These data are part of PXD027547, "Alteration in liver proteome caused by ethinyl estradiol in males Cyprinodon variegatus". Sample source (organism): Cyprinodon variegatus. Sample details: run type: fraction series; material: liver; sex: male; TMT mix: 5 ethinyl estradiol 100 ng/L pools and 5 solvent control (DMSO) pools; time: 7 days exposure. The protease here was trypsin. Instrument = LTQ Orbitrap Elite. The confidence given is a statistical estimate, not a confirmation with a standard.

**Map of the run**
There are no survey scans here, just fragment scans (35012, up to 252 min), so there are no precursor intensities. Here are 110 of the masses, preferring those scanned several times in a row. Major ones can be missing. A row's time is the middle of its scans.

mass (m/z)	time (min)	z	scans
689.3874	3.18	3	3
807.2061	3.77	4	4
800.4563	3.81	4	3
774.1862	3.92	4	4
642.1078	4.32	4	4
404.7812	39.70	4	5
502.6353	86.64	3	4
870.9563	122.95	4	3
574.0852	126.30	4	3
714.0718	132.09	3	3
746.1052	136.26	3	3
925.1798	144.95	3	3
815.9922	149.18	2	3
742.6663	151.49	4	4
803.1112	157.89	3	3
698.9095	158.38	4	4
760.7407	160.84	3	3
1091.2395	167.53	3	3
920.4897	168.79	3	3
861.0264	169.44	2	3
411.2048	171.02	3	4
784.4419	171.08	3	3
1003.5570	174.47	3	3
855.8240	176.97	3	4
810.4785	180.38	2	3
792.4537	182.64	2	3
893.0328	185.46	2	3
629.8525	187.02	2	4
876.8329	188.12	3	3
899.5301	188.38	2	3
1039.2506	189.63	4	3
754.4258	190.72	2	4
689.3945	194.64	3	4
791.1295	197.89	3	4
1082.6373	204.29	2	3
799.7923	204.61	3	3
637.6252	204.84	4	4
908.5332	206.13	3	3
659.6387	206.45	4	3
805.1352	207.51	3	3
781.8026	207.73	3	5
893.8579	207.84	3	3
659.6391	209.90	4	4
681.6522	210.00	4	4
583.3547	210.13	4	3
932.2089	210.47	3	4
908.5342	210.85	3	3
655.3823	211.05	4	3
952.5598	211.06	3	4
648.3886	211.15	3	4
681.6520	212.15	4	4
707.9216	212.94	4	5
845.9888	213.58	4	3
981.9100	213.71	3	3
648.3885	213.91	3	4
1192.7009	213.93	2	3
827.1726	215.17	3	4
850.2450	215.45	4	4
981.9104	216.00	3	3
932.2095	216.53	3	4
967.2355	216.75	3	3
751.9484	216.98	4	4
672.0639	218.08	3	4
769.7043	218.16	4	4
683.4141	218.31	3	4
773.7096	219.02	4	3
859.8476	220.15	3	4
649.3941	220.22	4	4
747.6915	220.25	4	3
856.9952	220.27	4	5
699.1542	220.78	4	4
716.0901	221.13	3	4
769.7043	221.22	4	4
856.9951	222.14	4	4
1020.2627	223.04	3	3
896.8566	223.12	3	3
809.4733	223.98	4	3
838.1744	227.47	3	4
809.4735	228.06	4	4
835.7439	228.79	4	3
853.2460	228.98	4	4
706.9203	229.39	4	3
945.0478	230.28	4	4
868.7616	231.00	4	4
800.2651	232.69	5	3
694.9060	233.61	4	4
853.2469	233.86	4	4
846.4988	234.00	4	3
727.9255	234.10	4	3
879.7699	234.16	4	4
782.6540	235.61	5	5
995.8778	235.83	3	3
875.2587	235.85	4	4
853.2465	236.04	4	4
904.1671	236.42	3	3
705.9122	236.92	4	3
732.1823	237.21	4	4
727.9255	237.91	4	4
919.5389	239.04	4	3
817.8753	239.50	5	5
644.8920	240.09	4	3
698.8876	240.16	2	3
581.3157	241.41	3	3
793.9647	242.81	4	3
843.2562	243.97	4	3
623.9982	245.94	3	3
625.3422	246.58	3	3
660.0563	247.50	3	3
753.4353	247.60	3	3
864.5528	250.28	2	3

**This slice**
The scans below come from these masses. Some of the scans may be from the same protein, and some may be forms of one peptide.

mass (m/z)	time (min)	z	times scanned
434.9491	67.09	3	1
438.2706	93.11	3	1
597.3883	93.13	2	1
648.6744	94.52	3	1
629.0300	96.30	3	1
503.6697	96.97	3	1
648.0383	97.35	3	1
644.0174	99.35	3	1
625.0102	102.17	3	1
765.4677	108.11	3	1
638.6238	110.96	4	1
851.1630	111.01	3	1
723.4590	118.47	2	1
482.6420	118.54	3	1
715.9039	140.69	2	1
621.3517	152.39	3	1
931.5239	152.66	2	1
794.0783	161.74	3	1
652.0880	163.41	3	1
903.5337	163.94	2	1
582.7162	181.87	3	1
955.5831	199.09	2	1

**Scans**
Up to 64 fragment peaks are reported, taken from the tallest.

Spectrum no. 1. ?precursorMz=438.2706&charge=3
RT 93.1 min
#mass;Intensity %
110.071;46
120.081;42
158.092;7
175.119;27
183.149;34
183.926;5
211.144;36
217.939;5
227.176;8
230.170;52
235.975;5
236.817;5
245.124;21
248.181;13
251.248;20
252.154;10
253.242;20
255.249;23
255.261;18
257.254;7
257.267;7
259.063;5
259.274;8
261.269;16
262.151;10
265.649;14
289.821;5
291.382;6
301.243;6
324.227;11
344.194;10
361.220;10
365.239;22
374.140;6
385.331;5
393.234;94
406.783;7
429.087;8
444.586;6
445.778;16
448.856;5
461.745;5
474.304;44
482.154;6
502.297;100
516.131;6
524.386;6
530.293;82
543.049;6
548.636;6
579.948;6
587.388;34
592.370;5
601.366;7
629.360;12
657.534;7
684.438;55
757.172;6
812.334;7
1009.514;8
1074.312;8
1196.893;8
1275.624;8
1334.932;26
First choice: [TMT6plex]-YHVPLLVSR (near certain, 99%)
Source protein: 5-hydroxyisourate hydrolase (A0A3Q2DFW8)
Marked peaks: imm. H = 110.07, y1-NH3 = 158.09, y1 = 175.12, int(PL-CO) = 183.15, int(PL) = 211.14, int(LL) = 227.18, intact tag = 230.17, y2-NH3 = 245.12, y2 = 262.15, b2++ = 265.65, int(PLL) = 324.23, y3-NH3 = 344.19, y3 = 361.22, a1 = 365.24, b1 = 393.23, y4 = 474.30, a2 = 502.30, b2 = 530.29, y5 = 587.39, a3 = 601.37, b3 = 629.36, y6 = 684.44

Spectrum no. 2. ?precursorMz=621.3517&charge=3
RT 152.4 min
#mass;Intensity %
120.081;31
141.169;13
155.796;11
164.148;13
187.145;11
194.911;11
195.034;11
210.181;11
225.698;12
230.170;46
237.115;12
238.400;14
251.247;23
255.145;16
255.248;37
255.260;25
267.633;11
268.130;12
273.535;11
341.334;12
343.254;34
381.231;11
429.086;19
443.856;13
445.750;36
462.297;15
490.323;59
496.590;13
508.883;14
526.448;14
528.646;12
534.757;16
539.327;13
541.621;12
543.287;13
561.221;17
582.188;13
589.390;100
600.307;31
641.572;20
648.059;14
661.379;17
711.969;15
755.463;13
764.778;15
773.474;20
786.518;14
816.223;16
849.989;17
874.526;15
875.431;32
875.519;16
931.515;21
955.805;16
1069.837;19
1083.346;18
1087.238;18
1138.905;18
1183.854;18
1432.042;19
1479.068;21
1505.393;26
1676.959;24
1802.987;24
First choice: [TMT6plex]-LFVPSTIGAFGPSSPR (near certain, 99%)
Source protein: L-threonine 3-dehydrogenase, mitochondrial (A0A3Q2DTY4)
Marked peaks: imm. F = 120.08, intact tag = 230.17, y2-NH3 = 255.15, b1 = 343.25, b2 = 490.32, y5 = 543.29, b3 = 589.39, y6 = 600.31, b5-H2O = 755.46, b5 = 773.47, b6 = 874.53, y9 = 875.43, p++ = 931.52

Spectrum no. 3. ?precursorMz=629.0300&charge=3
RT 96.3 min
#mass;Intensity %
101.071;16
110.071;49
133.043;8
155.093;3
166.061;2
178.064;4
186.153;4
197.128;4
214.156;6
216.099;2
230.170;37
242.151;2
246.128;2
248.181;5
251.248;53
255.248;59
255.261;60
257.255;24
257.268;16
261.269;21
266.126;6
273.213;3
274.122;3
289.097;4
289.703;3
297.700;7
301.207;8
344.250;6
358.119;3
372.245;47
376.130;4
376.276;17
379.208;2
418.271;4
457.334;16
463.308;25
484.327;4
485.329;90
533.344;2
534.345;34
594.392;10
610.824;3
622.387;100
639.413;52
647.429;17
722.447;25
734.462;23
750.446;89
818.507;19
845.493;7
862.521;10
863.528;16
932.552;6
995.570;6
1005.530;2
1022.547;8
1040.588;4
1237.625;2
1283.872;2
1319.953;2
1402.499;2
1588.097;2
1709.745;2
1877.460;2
First choice: [TMT6plex]-AAIHQLC[Carbamidomethyl]QSLASK[TMT6plex] (near certain, 99%)
Source protein: Dihydropteridine reductase (A0A3Q2DL96)
Marked peaks: imm. Q = 101.07, imm. H = 110.07, imm. C(cam) = 133.04, int(QL-CO) = 214.16, int(QS) = 216.10, intact tag = 230.17, int(QL) = 242.15, int(LC[Carbamidomethyl]-CO) = 246.13, int(HQ) = 266.13, a1 = 273.21, int(LC[Carbamidomethyl]) = 274.12, int(C[Carbamidomethyl]Q) = 289.10, b1 = 301.21, a2 = 344.25, int(C[Carbamidomethyl]QS-H2O) = 358.12, b2 = 372.25, int(C[Carbamidomethyl]QS) = 376.13, y1 = 376.28, int(IHQ) = 379.21, a3 = 457.33, y2 = 463.31, b3 = 485.33, y3 = 534.35, a4 = 594.39, b9-H2O++ = 610.82, b4 = 622.39, y4 = 647.43, a5 = 722.45, y5 = 734.46, b5 = 750.45, y6-NH3 = 845.49, y6 = 862.52, b6 = 863.53, y7 = 1022.55

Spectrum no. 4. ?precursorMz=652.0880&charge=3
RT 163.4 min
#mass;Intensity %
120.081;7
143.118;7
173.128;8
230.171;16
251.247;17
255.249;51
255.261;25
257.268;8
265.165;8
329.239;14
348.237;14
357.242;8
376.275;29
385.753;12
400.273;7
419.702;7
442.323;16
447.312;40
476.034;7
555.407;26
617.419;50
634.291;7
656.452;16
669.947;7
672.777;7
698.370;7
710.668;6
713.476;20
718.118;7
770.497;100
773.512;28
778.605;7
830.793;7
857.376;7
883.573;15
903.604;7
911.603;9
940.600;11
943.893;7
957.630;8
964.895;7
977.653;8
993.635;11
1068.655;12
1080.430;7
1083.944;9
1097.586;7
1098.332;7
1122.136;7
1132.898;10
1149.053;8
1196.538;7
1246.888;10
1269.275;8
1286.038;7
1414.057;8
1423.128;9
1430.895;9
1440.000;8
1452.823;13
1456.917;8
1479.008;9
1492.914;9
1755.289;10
First choice: [TMT6plex]-VLITGGLGQLGVGLAK[TMT6plex] (near certain, 99%)
Source protein: L-threonine 3-dehydrogenase, mitochondrial (A0A3Q2DTY4)
Marked peaks: intact tag = 230.17, b1 = 329.24, y1 = 376.28, b2 = 442.32, y2 = 447.31, b3 = 555.41, y4 = 617.42, b4 = 656.45, b5 = 713.48, b6 = 770.50, y6 = 773.51, b7 = 883.57, b8 = 940.60, b9 = 1068.66

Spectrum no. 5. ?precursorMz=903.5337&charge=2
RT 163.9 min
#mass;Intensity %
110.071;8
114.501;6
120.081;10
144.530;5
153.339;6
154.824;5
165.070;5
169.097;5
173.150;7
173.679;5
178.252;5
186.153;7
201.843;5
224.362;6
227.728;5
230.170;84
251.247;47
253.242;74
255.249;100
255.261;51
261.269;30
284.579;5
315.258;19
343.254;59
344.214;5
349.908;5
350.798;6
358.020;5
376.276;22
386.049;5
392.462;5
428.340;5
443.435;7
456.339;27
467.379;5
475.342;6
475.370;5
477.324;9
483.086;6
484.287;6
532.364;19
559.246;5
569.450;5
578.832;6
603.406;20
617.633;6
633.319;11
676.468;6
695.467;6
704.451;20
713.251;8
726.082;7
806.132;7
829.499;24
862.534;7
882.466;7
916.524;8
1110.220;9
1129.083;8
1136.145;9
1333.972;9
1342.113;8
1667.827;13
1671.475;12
First choice: [TMT6plex]-LLFTWSPAEGVK[TMT6plex] (near certain, 99%)
Source protein: Latexin (A0A3Q2DPP1)
Marked peaks: imm. F = 120.08, intact tag = 230.17, a1 = 315.26, b1 = 343.25, y1 = 376.28, a2 = 428.34, b2 = 456.34, y2 = 475.34, y3 = 532.36, b3 = 603.41, b4 = 704.45, y6 = 829.50, y7 = 916.52

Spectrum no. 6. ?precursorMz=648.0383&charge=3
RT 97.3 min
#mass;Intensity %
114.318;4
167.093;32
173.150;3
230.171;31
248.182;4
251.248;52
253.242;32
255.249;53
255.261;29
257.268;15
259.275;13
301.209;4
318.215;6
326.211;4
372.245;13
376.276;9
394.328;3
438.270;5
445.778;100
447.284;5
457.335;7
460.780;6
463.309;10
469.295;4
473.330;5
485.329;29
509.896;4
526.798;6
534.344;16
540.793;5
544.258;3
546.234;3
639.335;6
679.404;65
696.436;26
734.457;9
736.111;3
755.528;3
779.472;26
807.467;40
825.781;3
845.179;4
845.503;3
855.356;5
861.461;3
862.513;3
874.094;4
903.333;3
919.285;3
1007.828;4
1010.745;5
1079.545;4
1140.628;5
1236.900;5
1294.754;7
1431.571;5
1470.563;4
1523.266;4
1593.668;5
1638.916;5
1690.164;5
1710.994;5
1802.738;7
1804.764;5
Compared with scan 3, this peptide measures about 57.02 Da heavier. The peaks in common include that scan's b1, b2, b3, y1, y2, y3, y5 and y6. Shifted by that mass: that scan's b4 to 679.40, b5 to 807.47.
First choice: [TMT6plex]-AAIH[Carbamidomethyl]QLC[Carbamidomethyl]QSLASK[TMT6plex] (very likely, 90%)
Source protein: Dihydropteridine reductase (A0A3Q2DL96)
Marked peaks: intact tag = 230.17, b1 = 301.21, b2 = 372.25, y1 = 376.28, a3 = 457.34, b6++ = 460.78, y2 = 463.31, b3 = 485.33, y3 = 534.34, b7++ = 540.79, b9-H2O++ = 639.34, b4 = 679.40, y5 = 734.46, a5 = 779.47, b5 = 807.47, y6-NH3 = 845.50, y6 = 862.51

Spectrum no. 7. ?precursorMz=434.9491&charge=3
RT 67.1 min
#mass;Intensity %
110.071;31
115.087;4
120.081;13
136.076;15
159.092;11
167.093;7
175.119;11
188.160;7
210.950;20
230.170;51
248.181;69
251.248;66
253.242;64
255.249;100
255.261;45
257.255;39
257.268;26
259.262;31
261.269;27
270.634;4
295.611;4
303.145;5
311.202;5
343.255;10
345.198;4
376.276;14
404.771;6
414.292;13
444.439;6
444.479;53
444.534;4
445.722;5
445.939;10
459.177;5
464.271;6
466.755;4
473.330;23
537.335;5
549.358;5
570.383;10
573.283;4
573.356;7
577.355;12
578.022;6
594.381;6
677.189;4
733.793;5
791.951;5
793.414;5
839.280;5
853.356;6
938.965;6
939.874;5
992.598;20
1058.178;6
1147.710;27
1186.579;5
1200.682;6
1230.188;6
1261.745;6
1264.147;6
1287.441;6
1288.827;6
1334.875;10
First choice: [TMT6plex]-IAYRPPK[TMT6plex] (likely, 80%)
Source protein: Cytochrome c1, heme protein, mitochondrial (A0A3Q2GAD7), if the peptide is right
Marked peaks: imm. Y = 136.08, intact tag = 230.17, b1 = 343.26, y1 = 376.28, b2 = 414.29, y2 = 473.33, a3 = 549.36, y3 = 570.38, b3 = 577.36

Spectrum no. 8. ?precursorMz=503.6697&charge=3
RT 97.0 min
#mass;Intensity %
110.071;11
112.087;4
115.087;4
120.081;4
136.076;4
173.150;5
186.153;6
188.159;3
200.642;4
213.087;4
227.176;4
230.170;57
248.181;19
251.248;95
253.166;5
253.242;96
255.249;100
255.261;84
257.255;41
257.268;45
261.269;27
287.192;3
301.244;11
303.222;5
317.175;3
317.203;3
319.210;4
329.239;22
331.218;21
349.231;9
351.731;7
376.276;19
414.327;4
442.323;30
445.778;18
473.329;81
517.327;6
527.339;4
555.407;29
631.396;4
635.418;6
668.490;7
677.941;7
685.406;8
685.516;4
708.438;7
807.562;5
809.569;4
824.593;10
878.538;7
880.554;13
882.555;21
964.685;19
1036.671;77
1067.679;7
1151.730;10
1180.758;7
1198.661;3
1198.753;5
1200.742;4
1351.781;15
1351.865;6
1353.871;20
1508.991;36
First choice: [TMT6plex]-VILLRPDPK[TMT6plex] (near certain, 99%)
Source protein: Glycine N-acyltransferase-like protein (A0A3Q2GAQ9)
Marked peaks: imm. R-NH3 = 112.09, intact tag = 230.17, a1 = 301.24, b1 = 329.24, y1 = 376.28, a2 = 414.33, b2 = 442.32, y2 = 473.33, b3 = 555.41, b4 = 668.49, y4 = 685.41, b5-NH3 = 807.56, b5 = 824.59, b7 = 1036.67, y7 = 1067.68, y8 = 1180.76, p = 1508.99

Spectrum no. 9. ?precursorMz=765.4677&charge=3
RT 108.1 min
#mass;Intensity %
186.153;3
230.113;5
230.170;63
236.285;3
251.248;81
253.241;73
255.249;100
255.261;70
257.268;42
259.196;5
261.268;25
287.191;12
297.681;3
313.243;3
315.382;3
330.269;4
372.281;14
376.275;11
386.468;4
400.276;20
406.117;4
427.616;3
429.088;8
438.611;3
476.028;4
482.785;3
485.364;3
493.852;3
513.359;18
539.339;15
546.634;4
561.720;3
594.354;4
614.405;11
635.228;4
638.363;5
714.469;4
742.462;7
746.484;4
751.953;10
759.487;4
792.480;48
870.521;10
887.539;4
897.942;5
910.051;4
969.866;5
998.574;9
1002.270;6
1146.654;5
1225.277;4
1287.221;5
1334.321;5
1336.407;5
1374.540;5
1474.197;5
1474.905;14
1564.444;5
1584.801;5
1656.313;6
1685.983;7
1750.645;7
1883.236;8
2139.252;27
First choice: [TMT6plex]-GLITQQQFK[TMT6plex]PGVYK[TMT6plex] (near certain, 99%)
Source protein: 5-hydroxyisourate hydrolase (A0A3Q2DFW8)
Marked peaks: intact tag = 230.17, a1 = 259.20, b1 = 287.19, a2 = 372.28, y1 = 376.28, b2 = 400.28, a3 = 485.36, b3 = 513.36, y2 = 539.34, b4 = 614.41, a5 = 714.47, b5 = 742.46, b9++ = 751.95, y5 = 792.48, b6 = 870.52, b7 = 998.57

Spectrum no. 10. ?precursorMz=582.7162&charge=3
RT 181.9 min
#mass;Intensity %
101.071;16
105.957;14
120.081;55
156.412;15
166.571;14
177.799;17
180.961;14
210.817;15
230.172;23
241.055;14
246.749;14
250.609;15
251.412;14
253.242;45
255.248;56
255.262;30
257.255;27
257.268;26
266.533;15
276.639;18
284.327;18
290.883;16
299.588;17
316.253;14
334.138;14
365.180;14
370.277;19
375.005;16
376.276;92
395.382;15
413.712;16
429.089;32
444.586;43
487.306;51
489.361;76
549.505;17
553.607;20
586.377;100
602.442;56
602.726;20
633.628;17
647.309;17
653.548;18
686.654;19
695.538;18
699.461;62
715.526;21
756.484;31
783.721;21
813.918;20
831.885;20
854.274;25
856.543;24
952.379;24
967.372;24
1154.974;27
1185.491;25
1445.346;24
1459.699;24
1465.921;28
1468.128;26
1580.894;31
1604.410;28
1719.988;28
First choice: [TMT6plex]-ASVVLGQFLLLK[TMT6plex] (near certain, 98%)
Source protein: Barrier-to-autointegration factor-like protein (A0A3Q2CDU2)
Marked peaks: imm. Q = 101.07, imm. F = 120.08, intact tag = 230.17, y1 = 376.28, b3 = 487.31, y2 = 489.36, b4 = 586.38, y3 = 602.44, b5 = 699.46, y4 = 715.53, b6 = 756.48

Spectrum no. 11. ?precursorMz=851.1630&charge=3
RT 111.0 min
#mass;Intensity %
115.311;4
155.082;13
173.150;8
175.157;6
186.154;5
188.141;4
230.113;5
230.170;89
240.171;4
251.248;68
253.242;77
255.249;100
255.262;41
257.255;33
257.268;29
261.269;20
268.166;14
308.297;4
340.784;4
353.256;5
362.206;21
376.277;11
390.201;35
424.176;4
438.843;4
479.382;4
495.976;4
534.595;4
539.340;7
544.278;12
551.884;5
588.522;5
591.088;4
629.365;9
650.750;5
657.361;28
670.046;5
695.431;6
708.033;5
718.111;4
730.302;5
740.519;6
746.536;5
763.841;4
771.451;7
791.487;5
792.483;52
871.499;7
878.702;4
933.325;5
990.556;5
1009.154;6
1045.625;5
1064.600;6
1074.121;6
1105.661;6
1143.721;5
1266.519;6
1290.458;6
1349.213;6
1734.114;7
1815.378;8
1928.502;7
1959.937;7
Relative to scan 9, this peptide measures about 257.09 Da heavier. Recurring here: that scan's y1, y2 and y5. Shifted by that mass: scan 9's b1 to 544.28 (b3 here), b2 to 657.36 (b4 here), b4 to 871.50 (b6 here).
First choice: [TMT6plex]-C[Carbamidomethyl]PGLITQQQFK[TMT6plex]PGVYK[TMT6plex] (near certain, 99%)
Source protein: 5-hydroxyisourate hydrolase (A0A3Q2DFW8)
Marked peaks: intact tag = 230.17, a1 = 362.21, y1 = 376.28, b1 = 390.20, y2 = 539.34, b3 = 544.28, a4 = 629.37, b4 = 657.36, y4 = 695.43, y5 = 792.48, b6 = 871.50

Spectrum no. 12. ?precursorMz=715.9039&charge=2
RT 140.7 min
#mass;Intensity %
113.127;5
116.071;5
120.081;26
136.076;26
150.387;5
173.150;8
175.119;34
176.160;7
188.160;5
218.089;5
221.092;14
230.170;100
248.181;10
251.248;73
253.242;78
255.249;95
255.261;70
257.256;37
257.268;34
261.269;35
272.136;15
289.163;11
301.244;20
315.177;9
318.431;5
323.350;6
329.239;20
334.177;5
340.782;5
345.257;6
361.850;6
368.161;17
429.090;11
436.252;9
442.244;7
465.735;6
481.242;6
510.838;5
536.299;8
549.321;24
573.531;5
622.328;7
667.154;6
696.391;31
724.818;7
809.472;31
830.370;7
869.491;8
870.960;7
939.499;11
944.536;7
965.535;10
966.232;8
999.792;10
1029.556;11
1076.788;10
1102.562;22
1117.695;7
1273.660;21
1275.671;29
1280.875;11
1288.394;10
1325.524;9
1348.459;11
First choice: [TMT6plex]-VYGFLYGINR (near certain, 99%)
Source protein: Glycine N-acyltransferase-like protein (A0A3Q2GAQ9)
Marked peaks: imm. F = 120.08, imm. Y = 136.08, y1 = 175.12, intact tag = 230.17, y2-NH3 = 272.14, y2 = 289.16, a1 = 301.24, b1 = 329.24, int(LYG) = 334.18, int(YGF) = 368.16, y4-NH3 = 442.24, int(YGFL) = 481.24, b3 = 549.32, y5 = 622.33, b4 = 696.39, b5 = 809.47, y8 = 939.50, b7 = 1029.56, y9 = 1102.56

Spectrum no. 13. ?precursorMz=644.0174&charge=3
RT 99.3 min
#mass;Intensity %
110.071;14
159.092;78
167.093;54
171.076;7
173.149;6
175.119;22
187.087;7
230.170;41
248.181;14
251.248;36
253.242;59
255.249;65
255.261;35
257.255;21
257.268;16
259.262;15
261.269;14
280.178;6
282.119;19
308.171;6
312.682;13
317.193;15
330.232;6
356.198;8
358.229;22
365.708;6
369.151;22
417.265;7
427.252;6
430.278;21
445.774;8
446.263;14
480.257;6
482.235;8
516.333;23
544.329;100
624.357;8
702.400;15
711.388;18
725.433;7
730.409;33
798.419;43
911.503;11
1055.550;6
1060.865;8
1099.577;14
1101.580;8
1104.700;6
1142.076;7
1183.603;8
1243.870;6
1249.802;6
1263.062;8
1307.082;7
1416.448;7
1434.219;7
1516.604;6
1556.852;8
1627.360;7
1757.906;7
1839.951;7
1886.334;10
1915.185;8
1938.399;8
First choice: [TMT6plex]-QSVWTSTISSH[Carbamidomethyl]LAAR (very likely, 90%)
Source protein: Dihydropteridine reductase (A0A3Q2DL96)
Marked peaks: imm. H = 110.07, imm. W = 159.09, y1 = 175.12, intact tag = 230.17, int(H[Carbamidomethyl]L-CO) = 280.18, int(SH[Carbamidomethyl]) = 282.12, int(H[Carbamidomethyl]L) = 308.17, y5++ = 312.68, y3 = 317.19, a1 = 330.23, y6++ = 356.20, b1 = 358.23, int(SSH[Carbamidomethyl]) = 369.15, a2 = 417.27, b2-H2O = 427.25, y4 = 430.28, int(ISSH[Carbamidomethyl]) = 482.24, a3 = 516.33, b3 = 544.33, y5 = 624.36, y6 = 711.39, b4 = 730.41, y7 = 798.42, y8 = 911.50, y10 = 1099.58, y11-NH3 = 1183.60

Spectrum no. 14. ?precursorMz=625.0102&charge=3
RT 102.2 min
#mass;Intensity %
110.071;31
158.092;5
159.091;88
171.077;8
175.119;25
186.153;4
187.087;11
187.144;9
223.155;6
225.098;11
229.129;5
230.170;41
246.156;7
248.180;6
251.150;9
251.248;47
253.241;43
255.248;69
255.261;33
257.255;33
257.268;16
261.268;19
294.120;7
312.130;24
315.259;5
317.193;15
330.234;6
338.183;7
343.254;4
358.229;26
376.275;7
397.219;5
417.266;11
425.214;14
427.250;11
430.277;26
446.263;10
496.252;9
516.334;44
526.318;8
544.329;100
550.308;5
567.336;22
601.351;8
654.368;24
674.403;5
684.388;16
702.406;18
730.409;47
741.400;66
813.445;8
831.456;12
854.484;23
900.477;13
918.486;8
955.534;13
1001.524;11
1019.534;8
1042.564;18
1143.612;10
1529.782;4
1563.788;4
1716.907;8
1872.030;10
Compared with scan 13, this peptide measures about 57.02 Da lighter. The peaks in common include scan 13's b1, b3, b4, y1, y3 and y4. Shifted by that mass: that scan's y5 to 567.34, y6 to 654.37, y7 to 741.40, y8 to 854.48, y10 to 1042.56.
First choice: [TMT6plex]-QSVWTSTISSHLAAR (near certain, 99%)
Source protein: Dihydropteridine reductase (A0A3Q2DL96)
Marked peaks: imm. H = 110.07, y1-NH3 = 158.09, imm. W = 159.09, y1 = 175.12, int(HL-CO) = 223.16, int(SH) = 225.10, y2-NH3 = 229.13, intact tag = 230.17, y2 = 246.16, int(HL) = 251.15, int(SSH-H2O) = 294.12, int(SSH) = 312.13, y3 = 317.19, a1 = 330.23, int(SHL) = 338.18, b1 = 358.23, a2 = 417.27, int(ISSH) = 425.21, b2-H2O = 427.25, y4 = 430.28, a3 = 516.33, b3-H2O = 526.32, b3 = 544.33, y5-NH3 = 550.31, y5 = 567.34, y6 = 654.37, b4 = 730.41, y7 = 741.40, b5-H2O = 813.45, b5 = 831.46, y8 = 854.48, b6-H2O = 900.48, b6 = 918.49, y9 = 955.53, b7-H2O = 1001.52, b7 = 1019.53, y10 = 1042.56, y11 = 1143.61

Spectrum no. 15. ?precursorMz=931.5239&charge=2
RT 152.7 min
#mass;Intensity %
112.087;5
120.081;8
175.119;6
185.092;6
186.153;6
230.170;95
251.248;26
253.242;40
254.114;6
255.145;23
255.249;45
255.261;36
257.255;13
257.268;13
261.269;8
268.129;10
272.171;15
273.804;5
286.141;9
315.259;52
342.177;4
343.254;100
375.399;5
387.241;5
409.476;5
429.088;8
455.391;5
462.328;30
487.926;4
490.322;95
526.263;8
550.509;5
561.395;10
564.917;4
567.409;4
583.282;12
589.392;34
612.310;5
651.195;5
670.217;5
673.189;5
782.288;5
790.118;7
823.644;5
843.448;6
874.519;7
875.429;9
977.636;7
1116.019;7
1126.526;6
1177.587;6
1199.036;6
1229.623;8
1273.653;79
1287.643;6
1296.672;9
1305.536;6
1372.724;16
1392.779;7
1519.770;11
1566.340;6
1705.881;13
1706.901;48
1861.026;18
Same neutral mass as scan 2, in a different charge state and at about the same time. Shared peaks include that scan's b1, b2, b3, b6 and y9.
First choice: [TMT6plex]-LFVPSTIGAFGPSSPR (very likely, 90%)
Source protein: L-threonine 3-dehydrogenase, mitochondrial (A0A3Q2DTY4)
Marked peaks: imm. R-NH3 = 112.09, imm. F = 120.08, y1 = 175.12, int(PS) = 185.09, intact tag = 230.17, y2-NH3 = 255.15, int(PST-H2O) = 268.13, y2 = 272.17, int(PST) = 286.14, a1 = 315.26, y3-NH3 = 342.18, b1 = 343.25, a2 = 462.33, b2 = 490.32, y5-NH3 = 526.26, a3 = 561.40, y6-NH3 = 583.28, b3 = 589.39, b6 = 874.52, y9 = 875.43, y13 = 1273.65, y14 = 1372.72

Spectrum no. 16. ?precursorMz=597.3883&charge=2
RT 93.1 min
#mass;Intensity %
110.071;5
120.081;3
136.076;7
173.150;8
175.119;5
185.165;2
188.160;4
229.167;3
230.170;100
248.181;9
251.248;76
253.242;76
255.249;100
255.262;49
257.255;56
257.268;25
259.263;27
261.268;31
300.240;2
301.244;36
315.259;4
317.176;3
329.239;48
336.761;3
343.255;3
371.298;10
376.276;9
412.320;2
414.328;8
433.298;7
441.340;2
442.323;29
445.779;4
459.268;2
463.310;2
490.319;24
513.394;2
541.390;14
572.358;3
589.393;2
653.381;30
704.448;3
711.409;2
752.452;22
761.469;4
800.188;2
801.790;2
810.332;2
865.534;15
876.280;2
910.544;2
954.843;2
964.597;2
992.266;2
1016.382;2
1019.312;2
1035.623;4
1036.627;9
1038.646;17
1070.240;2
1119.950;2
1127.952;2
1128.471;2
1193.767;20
First choice: [TMT6plex]-VIVYGGK[TMT6plex] (near certain, 99%)
Source protein: Dihydropteridine reductase (A0A3Q2DL96)
Marked peaks: imm. Y = 136.08, intact tag = 230.17, a1 = 301.24, b1 = 329.24, y1 = 376.28, a2 = 414.33, y2 = 433.30, b2 = 442.32, y3 = 490.32, a3 = 513.39, b3 = 541.39, y4 = 653.38, b4 = 704.45, y5 = 752.45, b5 = 761.47, y6 = 865.53, p = 1193.77

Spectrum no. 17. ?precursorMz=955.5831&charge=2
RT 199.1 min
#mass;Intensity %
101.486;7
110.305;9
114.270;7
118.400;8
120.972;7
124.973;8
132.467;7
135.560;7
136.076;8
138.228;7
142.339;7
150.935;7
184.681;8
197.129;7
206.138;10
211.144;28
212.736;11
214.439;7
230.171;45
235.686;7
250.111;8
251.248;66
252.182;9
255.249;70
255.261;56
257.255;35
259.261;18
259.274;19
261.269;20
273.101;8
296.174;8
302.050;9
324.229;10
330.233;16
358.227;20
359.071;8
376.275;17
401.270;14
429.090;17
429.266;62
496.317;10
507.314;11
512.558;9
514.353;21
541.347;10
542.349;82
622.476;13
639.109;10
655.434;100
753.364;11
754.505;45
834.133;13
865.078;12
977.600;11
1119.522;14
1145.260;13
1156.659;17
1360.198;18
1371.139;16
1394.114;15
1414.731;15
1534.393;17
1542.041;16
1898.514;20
First choice: [TMT6plex]-GAAILVPLLYYMK[TMT6plex] (near certain, 99%)
Source protein: Cytochrome c1, heme protein, mitochondrial (A0A3Q2GAD7)
Marked peaks: imm. Y = 136.08, intact tag = 230.17, int(PLL) = 324.23, a2 = 330.23, b2 = 358.23, y1 = 376.28, a3 = 401.27, b3 = 429.27, y2 = 507.31, a4 = 514.35, b4 = 542.35, b5 = 655.43, b6 = 754.51, y7 = 1156.66

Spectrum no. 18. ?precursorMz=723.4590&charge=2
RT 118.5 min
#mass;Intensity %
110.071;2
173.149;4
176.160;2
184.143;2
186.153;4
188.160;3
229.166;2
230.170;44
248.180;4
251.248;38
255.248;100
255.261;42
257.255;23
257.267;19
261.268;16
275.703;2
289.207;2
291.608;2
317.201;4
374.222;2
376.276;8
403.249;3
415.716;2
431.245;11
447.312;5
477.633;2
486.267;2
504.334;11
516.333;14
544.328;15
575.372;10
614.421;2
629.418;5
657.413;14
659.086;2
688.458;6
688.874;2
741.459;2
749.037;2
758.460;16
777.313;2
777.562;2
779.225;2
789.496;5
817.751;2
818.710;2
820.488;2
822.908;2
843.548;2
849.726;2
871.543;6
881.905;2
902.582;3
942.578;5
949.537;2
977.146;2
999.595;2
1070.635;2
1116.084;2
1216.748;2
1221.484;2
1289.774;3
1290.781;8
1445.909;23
First choice: [TMT6plex]-SGGLLTLAGAK[TMT6plex] (near certain, 99%)
Source protein: Dihydropteridine reductase (A0A3Q2DL96)
Marked peaks: intact tag = 230.17, a1 = 289.21, b1 = 317.20, b2 = 374.22, y1 = 376.28, a3 = 403.25, b3 = 431.25, y2 = 447.31, y3 = 504.33, a4 = 516.33, b4 = 544.33, y4 = 575.37, a5 = 629.42, b5 = 657.41, y5 = 688.46, b6 = 758.46, y6 = 789.50, a7 = 843.55, b7 = 871.54, y7 = 902.58, b8 = 942.58, b9 = 999.60, b10 = 1070.64, p = 1445.91

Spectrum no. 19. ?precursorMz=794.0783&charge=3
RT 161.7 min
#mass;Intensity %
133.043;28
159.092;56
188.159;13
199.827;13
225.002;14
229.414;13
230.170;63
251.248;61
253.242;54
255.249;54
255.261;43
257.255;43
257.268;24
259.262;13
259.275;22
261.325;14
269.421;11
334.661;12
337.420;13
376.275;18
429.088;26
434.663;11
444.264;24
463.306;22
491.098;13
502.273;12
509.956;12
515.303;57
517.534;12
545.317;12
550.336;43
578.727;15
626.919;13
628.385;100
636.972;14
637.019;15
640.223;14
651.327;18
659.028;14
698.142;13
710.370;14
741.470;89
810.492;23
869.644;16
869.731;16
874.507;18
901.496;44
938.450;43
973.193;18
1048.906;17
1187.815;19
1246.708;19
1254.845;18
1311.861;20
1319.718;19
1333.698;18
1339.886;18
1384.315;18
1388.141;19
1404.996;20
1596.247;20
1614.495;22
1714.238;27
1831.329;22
First choice: [TMT6plex]-VDAILC[Carbamidomethyl]VAGGWAGGNC[Carbamidomethyl]SSK[TMT6plex] (near certain, 99%)
Source protein: Dihydropteridine reductase (A0A3Q2DL96)
Marked peaks: imm. C(cam) = 133.04, imm. W = 159.09, intact tag = 230.17, y1 = 376.28, b2 = 444.26, y2 = 463.31, b3 = 515.30, y3 = 550.34, b4 = 628.39, y4 = 710.37, b5 = 741.47, b6 = 901.50, y7 = 938.45

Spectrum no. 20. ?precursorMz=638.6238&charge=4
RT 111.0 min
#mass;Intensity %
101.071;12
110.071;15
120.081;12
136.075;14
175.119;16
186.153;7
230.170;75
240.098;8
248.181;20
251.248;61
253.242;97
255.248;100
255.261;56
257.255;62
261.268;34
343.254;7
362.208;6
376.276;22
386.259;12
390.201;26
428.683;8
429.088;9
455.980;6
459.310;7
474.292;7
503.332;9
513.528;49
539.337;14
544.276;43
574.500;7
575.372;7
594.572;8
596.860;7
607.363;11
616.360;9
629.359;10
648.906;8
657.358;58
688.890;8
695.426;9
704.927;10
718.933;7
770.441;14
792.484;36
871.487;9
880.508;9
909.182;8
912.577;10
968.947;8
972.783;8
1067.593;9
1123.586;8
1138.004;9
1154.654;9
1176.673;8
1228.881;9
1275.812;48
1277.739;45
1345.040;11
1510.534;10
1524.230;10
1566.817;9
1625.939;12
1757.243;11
Same neutral mass as scan 11, in a different charge state and at about the same time. Shared peaks include scan 11's b1, b3, b4, b6, y1, y2, y4 and y5.
First choice: [TMT6plex]-C[Carbamidomethyl]PGLITQQQFK[TMT6plex]PGVYK[TMT6plex] (near certain, 99%)
Source protein: 5-hydroxyisourate hydrolase (A0A3Q2DFW8)
Marked peaks: imm. Q = 101.07, imm. F = 120.08, imm. Y = 136.08, intact tag = 230.17, a1 = 362.21, y1 = 376.28, b1 = 390.20, y2 = 539.34, b3 = 544.28, y6++ = 575.37, a4 = 629.36, y7++ = 648.91, b4 = 657.36, y4 = 695.43, b5 = 770.44, y5 = 792.48, b6 = 871.49, b11++ = 880.51

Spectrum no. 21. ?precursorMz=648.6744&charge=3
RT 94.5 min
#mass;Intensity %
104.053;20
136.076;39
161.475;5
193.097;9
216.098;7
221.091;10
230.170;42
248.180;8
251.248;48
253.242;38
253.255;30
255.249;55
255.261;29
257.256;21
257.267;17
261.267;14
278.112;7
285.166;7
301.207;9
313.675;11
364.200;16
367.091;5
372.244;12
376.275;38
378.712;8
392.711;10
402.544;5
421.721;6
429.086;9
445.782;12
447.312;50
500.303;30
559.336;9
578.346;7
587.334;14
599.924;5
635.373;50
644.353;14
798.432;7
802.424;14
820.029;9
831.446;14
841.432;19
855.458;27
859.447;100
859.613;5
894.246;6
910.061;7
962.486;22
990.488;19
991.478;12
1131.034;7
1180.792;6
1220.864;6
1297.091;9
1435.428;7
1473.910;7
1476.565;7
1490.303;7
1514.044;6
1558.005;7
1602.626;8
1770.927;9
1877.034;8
First choice: [TMT6plex]-AAQSGTGGMVGYGMAK[TMT6plex] (near certain, 99%)
Source protein: Dihydropteridine reductase (A0A3Q2DL96)
Marked peaks: imm. M = 104.05, imm. Y = 136.08, int(GY-CO) = 193.10, int(QS) = 216.10, int(GY) = 221.09, intact tag = 230.17, int(GYG) = 278.11, b1 = 301.21, b2 = 372.24, y1 = 376.28, y2 = 447.31, b3 = 500.30, a4 = 559.34, y3 = 578.35, b4 = 587.33, y4 = 635.37, b5 = 644.35, y5 = 798.43, b7 = 802.42, a8 = 831.45, b8-H2O = 841.43, y6 = 855.46, b8 = 859.45, a9 = 962.49, b9 = 990.49

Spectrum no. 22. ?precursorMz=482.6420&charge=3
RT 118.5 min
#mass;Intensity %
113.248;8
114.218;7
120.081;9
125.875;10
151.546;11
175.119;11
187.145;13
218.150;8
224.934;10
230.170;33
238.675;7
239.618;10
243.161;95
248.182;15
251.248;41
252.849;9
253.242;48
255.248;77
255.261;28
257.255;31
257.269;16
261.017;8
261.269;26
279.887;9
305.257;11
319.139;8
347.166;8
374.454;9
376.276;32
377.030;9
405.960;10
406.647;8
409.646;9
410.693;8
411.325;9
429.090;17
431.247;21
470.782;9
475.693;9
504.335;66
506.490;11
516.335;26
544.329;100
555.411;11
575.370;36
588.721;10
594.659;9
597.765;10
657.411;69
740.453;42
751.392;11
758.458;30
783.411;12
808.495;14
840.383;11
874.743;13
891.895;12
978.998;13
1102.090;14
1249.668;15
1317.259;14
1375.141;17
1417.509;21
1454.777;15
Same neutral mass as scan 18, in a different charge state and at about the same time. Shared peaks include scan 18's b3, b4, b5, b6, y1, y3 and y4.
First choice: [TMT6plex]-SGGLLTLAGAK[TMT6plex] (near certain, 99%)
Source protein: Dihydropteridine reductase (A0A3Q2DL96)
Marked peaks: intact tag = 230.17, y1 = 376.28, b3 = 431.25, y3 = 504.34, a4 = 516.34, b4 = 544.33, y4 = 575.37, b5 = 657.41, b6-H2O = 740.45, b6 = 758.46

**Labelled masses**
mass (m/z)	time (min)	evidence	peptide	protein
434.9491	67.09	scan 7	[TMT6plex]-IAYRPPK[TMT6plex] (uncertain)	Cytochrome c1, heme protein, mitochondrial (A0A3Q2GAD7), if the peptide is right
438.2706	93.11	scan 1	[TMT6plex]-YHVPLLVSR	5-hydroxyisourate hydrolase (A0A3Q2DFW8)
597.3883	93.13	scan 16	[TMT6plex]-VIVYGGK[TMT6plex]	Dihydropteridine reductase (A0A3Q2DL96)
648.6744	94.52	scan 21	[TMT6plex]-AAQSGTGGMVGYGMAK[TMT6plex]	Dihydropteridine reductase (A0A3Q2DL96)
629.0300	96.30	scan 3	[TMT6plex]-AAIHQLC[Carbamidomethyl]QSLASK[TMT6plex]	Dihydropteridine reductase (A0A3Q2DL96)
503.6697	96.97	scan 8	[TMT6plex]-VILLRPDPK[TMT6plex]	Glycine N-acyltransferase-like protein (A0A3Q2GAQ9)
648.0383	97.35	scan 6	[TMT6plex]-AAIH[Carbamidomethyl]QLC[Carbamidomethyl]QSLASK[TMT6plex]	Dihydropteridine reductase (A0A3Q2DL96)
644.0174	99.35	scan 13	[TMT6plex]-QSVWTSTISSH[Carbamidomethyl]LAAR	Dihydropteridine reductase (A0A3Q2DL96)
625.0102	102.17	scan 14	[TMT6plex]-QSVWTSTISSHLAAR	Dihydropteridine reductase (A0A3Q2DL96)
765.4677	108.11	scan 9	[TMT6plex]-GLITQQQFK[TMT6plex]PGVYK[TMT6plex]	5-hydroxyisourate hydrolase (A0A3Q2DFW8)
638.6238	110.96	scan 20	[TMT6plex]-C[Carbamidomethyl]PGLITQQQFK[TMT6plex]PGVYK[TMT6plex]	5-hydroxyisourate hydrolase (A0A3Q2DFW8)
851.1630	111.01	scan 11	[TMT6plex]-C[Carbamidomethyl]PGLITQQQFK[TMT6plex]PGVYK[TMT6plex]	5-hydroxyisourate hydrolase (A0A3Q2DFW8)
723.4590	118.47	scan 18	[TMT6plex]-SGGLLTLAGAK[TMT6plex]	Dihydropteridine reductase (A0A3Q2DL96)
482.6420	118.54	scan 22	[TMT6plex]-SGGLLTLAGAK[TMT6plex]	Dihydropteridine reductase (A0A3Q2DL96)
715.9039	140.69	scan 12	[TMT6plex]-VYGFLYGINR	Glycine N-acyltransferase-like protein (A0A3Q2GAQ9)
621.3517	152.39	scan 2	[TMT6plex]-LFVPSTIGAFGPSSPR	L-threonine 3-dehydrogenase, mitochondrial (A0A3Q2DTY4)
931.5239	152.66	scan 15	[TMT6plex]-LFVPSTIGAFGPSSPR	L-threonine 3-dehydrogenase, mitochondrial (A0A3Q2DTY4)
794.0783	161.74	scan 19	[TMT6plex]-VDAILC[Carbamidomethyl]VAGGWAGGNC[Carbamidomethyl]SSK[TMT6plex]	Dihydropteridine reductase (A0A3Q2DL96)
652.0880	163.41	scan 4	[TMT6plex]-VLITGGLGQLGVGLAK[TMT6plex]	L-threonine 3-dehydrogenase, mitochondrial (A0A3Q2DTY4)
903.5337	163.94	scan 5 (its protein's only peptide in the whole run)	[TMT6plex]-LLFTWSPAEGVK[TMT6plex]	Latexin (A0A3Q2DPP1) (rests on one peptide)
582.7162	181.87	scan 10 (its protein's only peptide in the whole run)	[TMT6plex]-ASVVLGQFLLLK[TMT6plex]	Barrier-to-autointegration factor-like protein (A0A3Q2CDU2) (rests on one peptide)
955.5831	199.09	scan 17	[TMT6plex]-GAAILVPLLYYMK[TMT6plex]	Cytochrome c1, heme protein, mitochondrial (A0A3Q2GAD7)

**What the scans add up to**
- Scans 1, 9, 11 and 20: 3 peptides of 5-hydroxyisourate hydrolase (A0A3Q2DFW8). These scans cover residues 73-88 and 122-130 of its 139 residues.
- Scans 2, 4 and 15: 2 peptides of L-threonine 3-dehydrogenase, mitochondrial (A0A3Q2DTY4). These scans cover residues 59-74 and 166-181 of its 374 residues.
- Scans 3, 6, 13, 14, 16, 18, 19, 21 and 22: 6 peptides of Dihydropteridine reductase (A0A3Q2DL96). These scans cover residues 6-12, 73-91, 103-117 and 121-160 of its 236 residues.
- Scans 8 and 12: 2 peptides of Glycine N-acyltransferase-like protein (A0A3Q2GAQ9). These scans cover residues 26-35 and 53-61 of its 276 residues.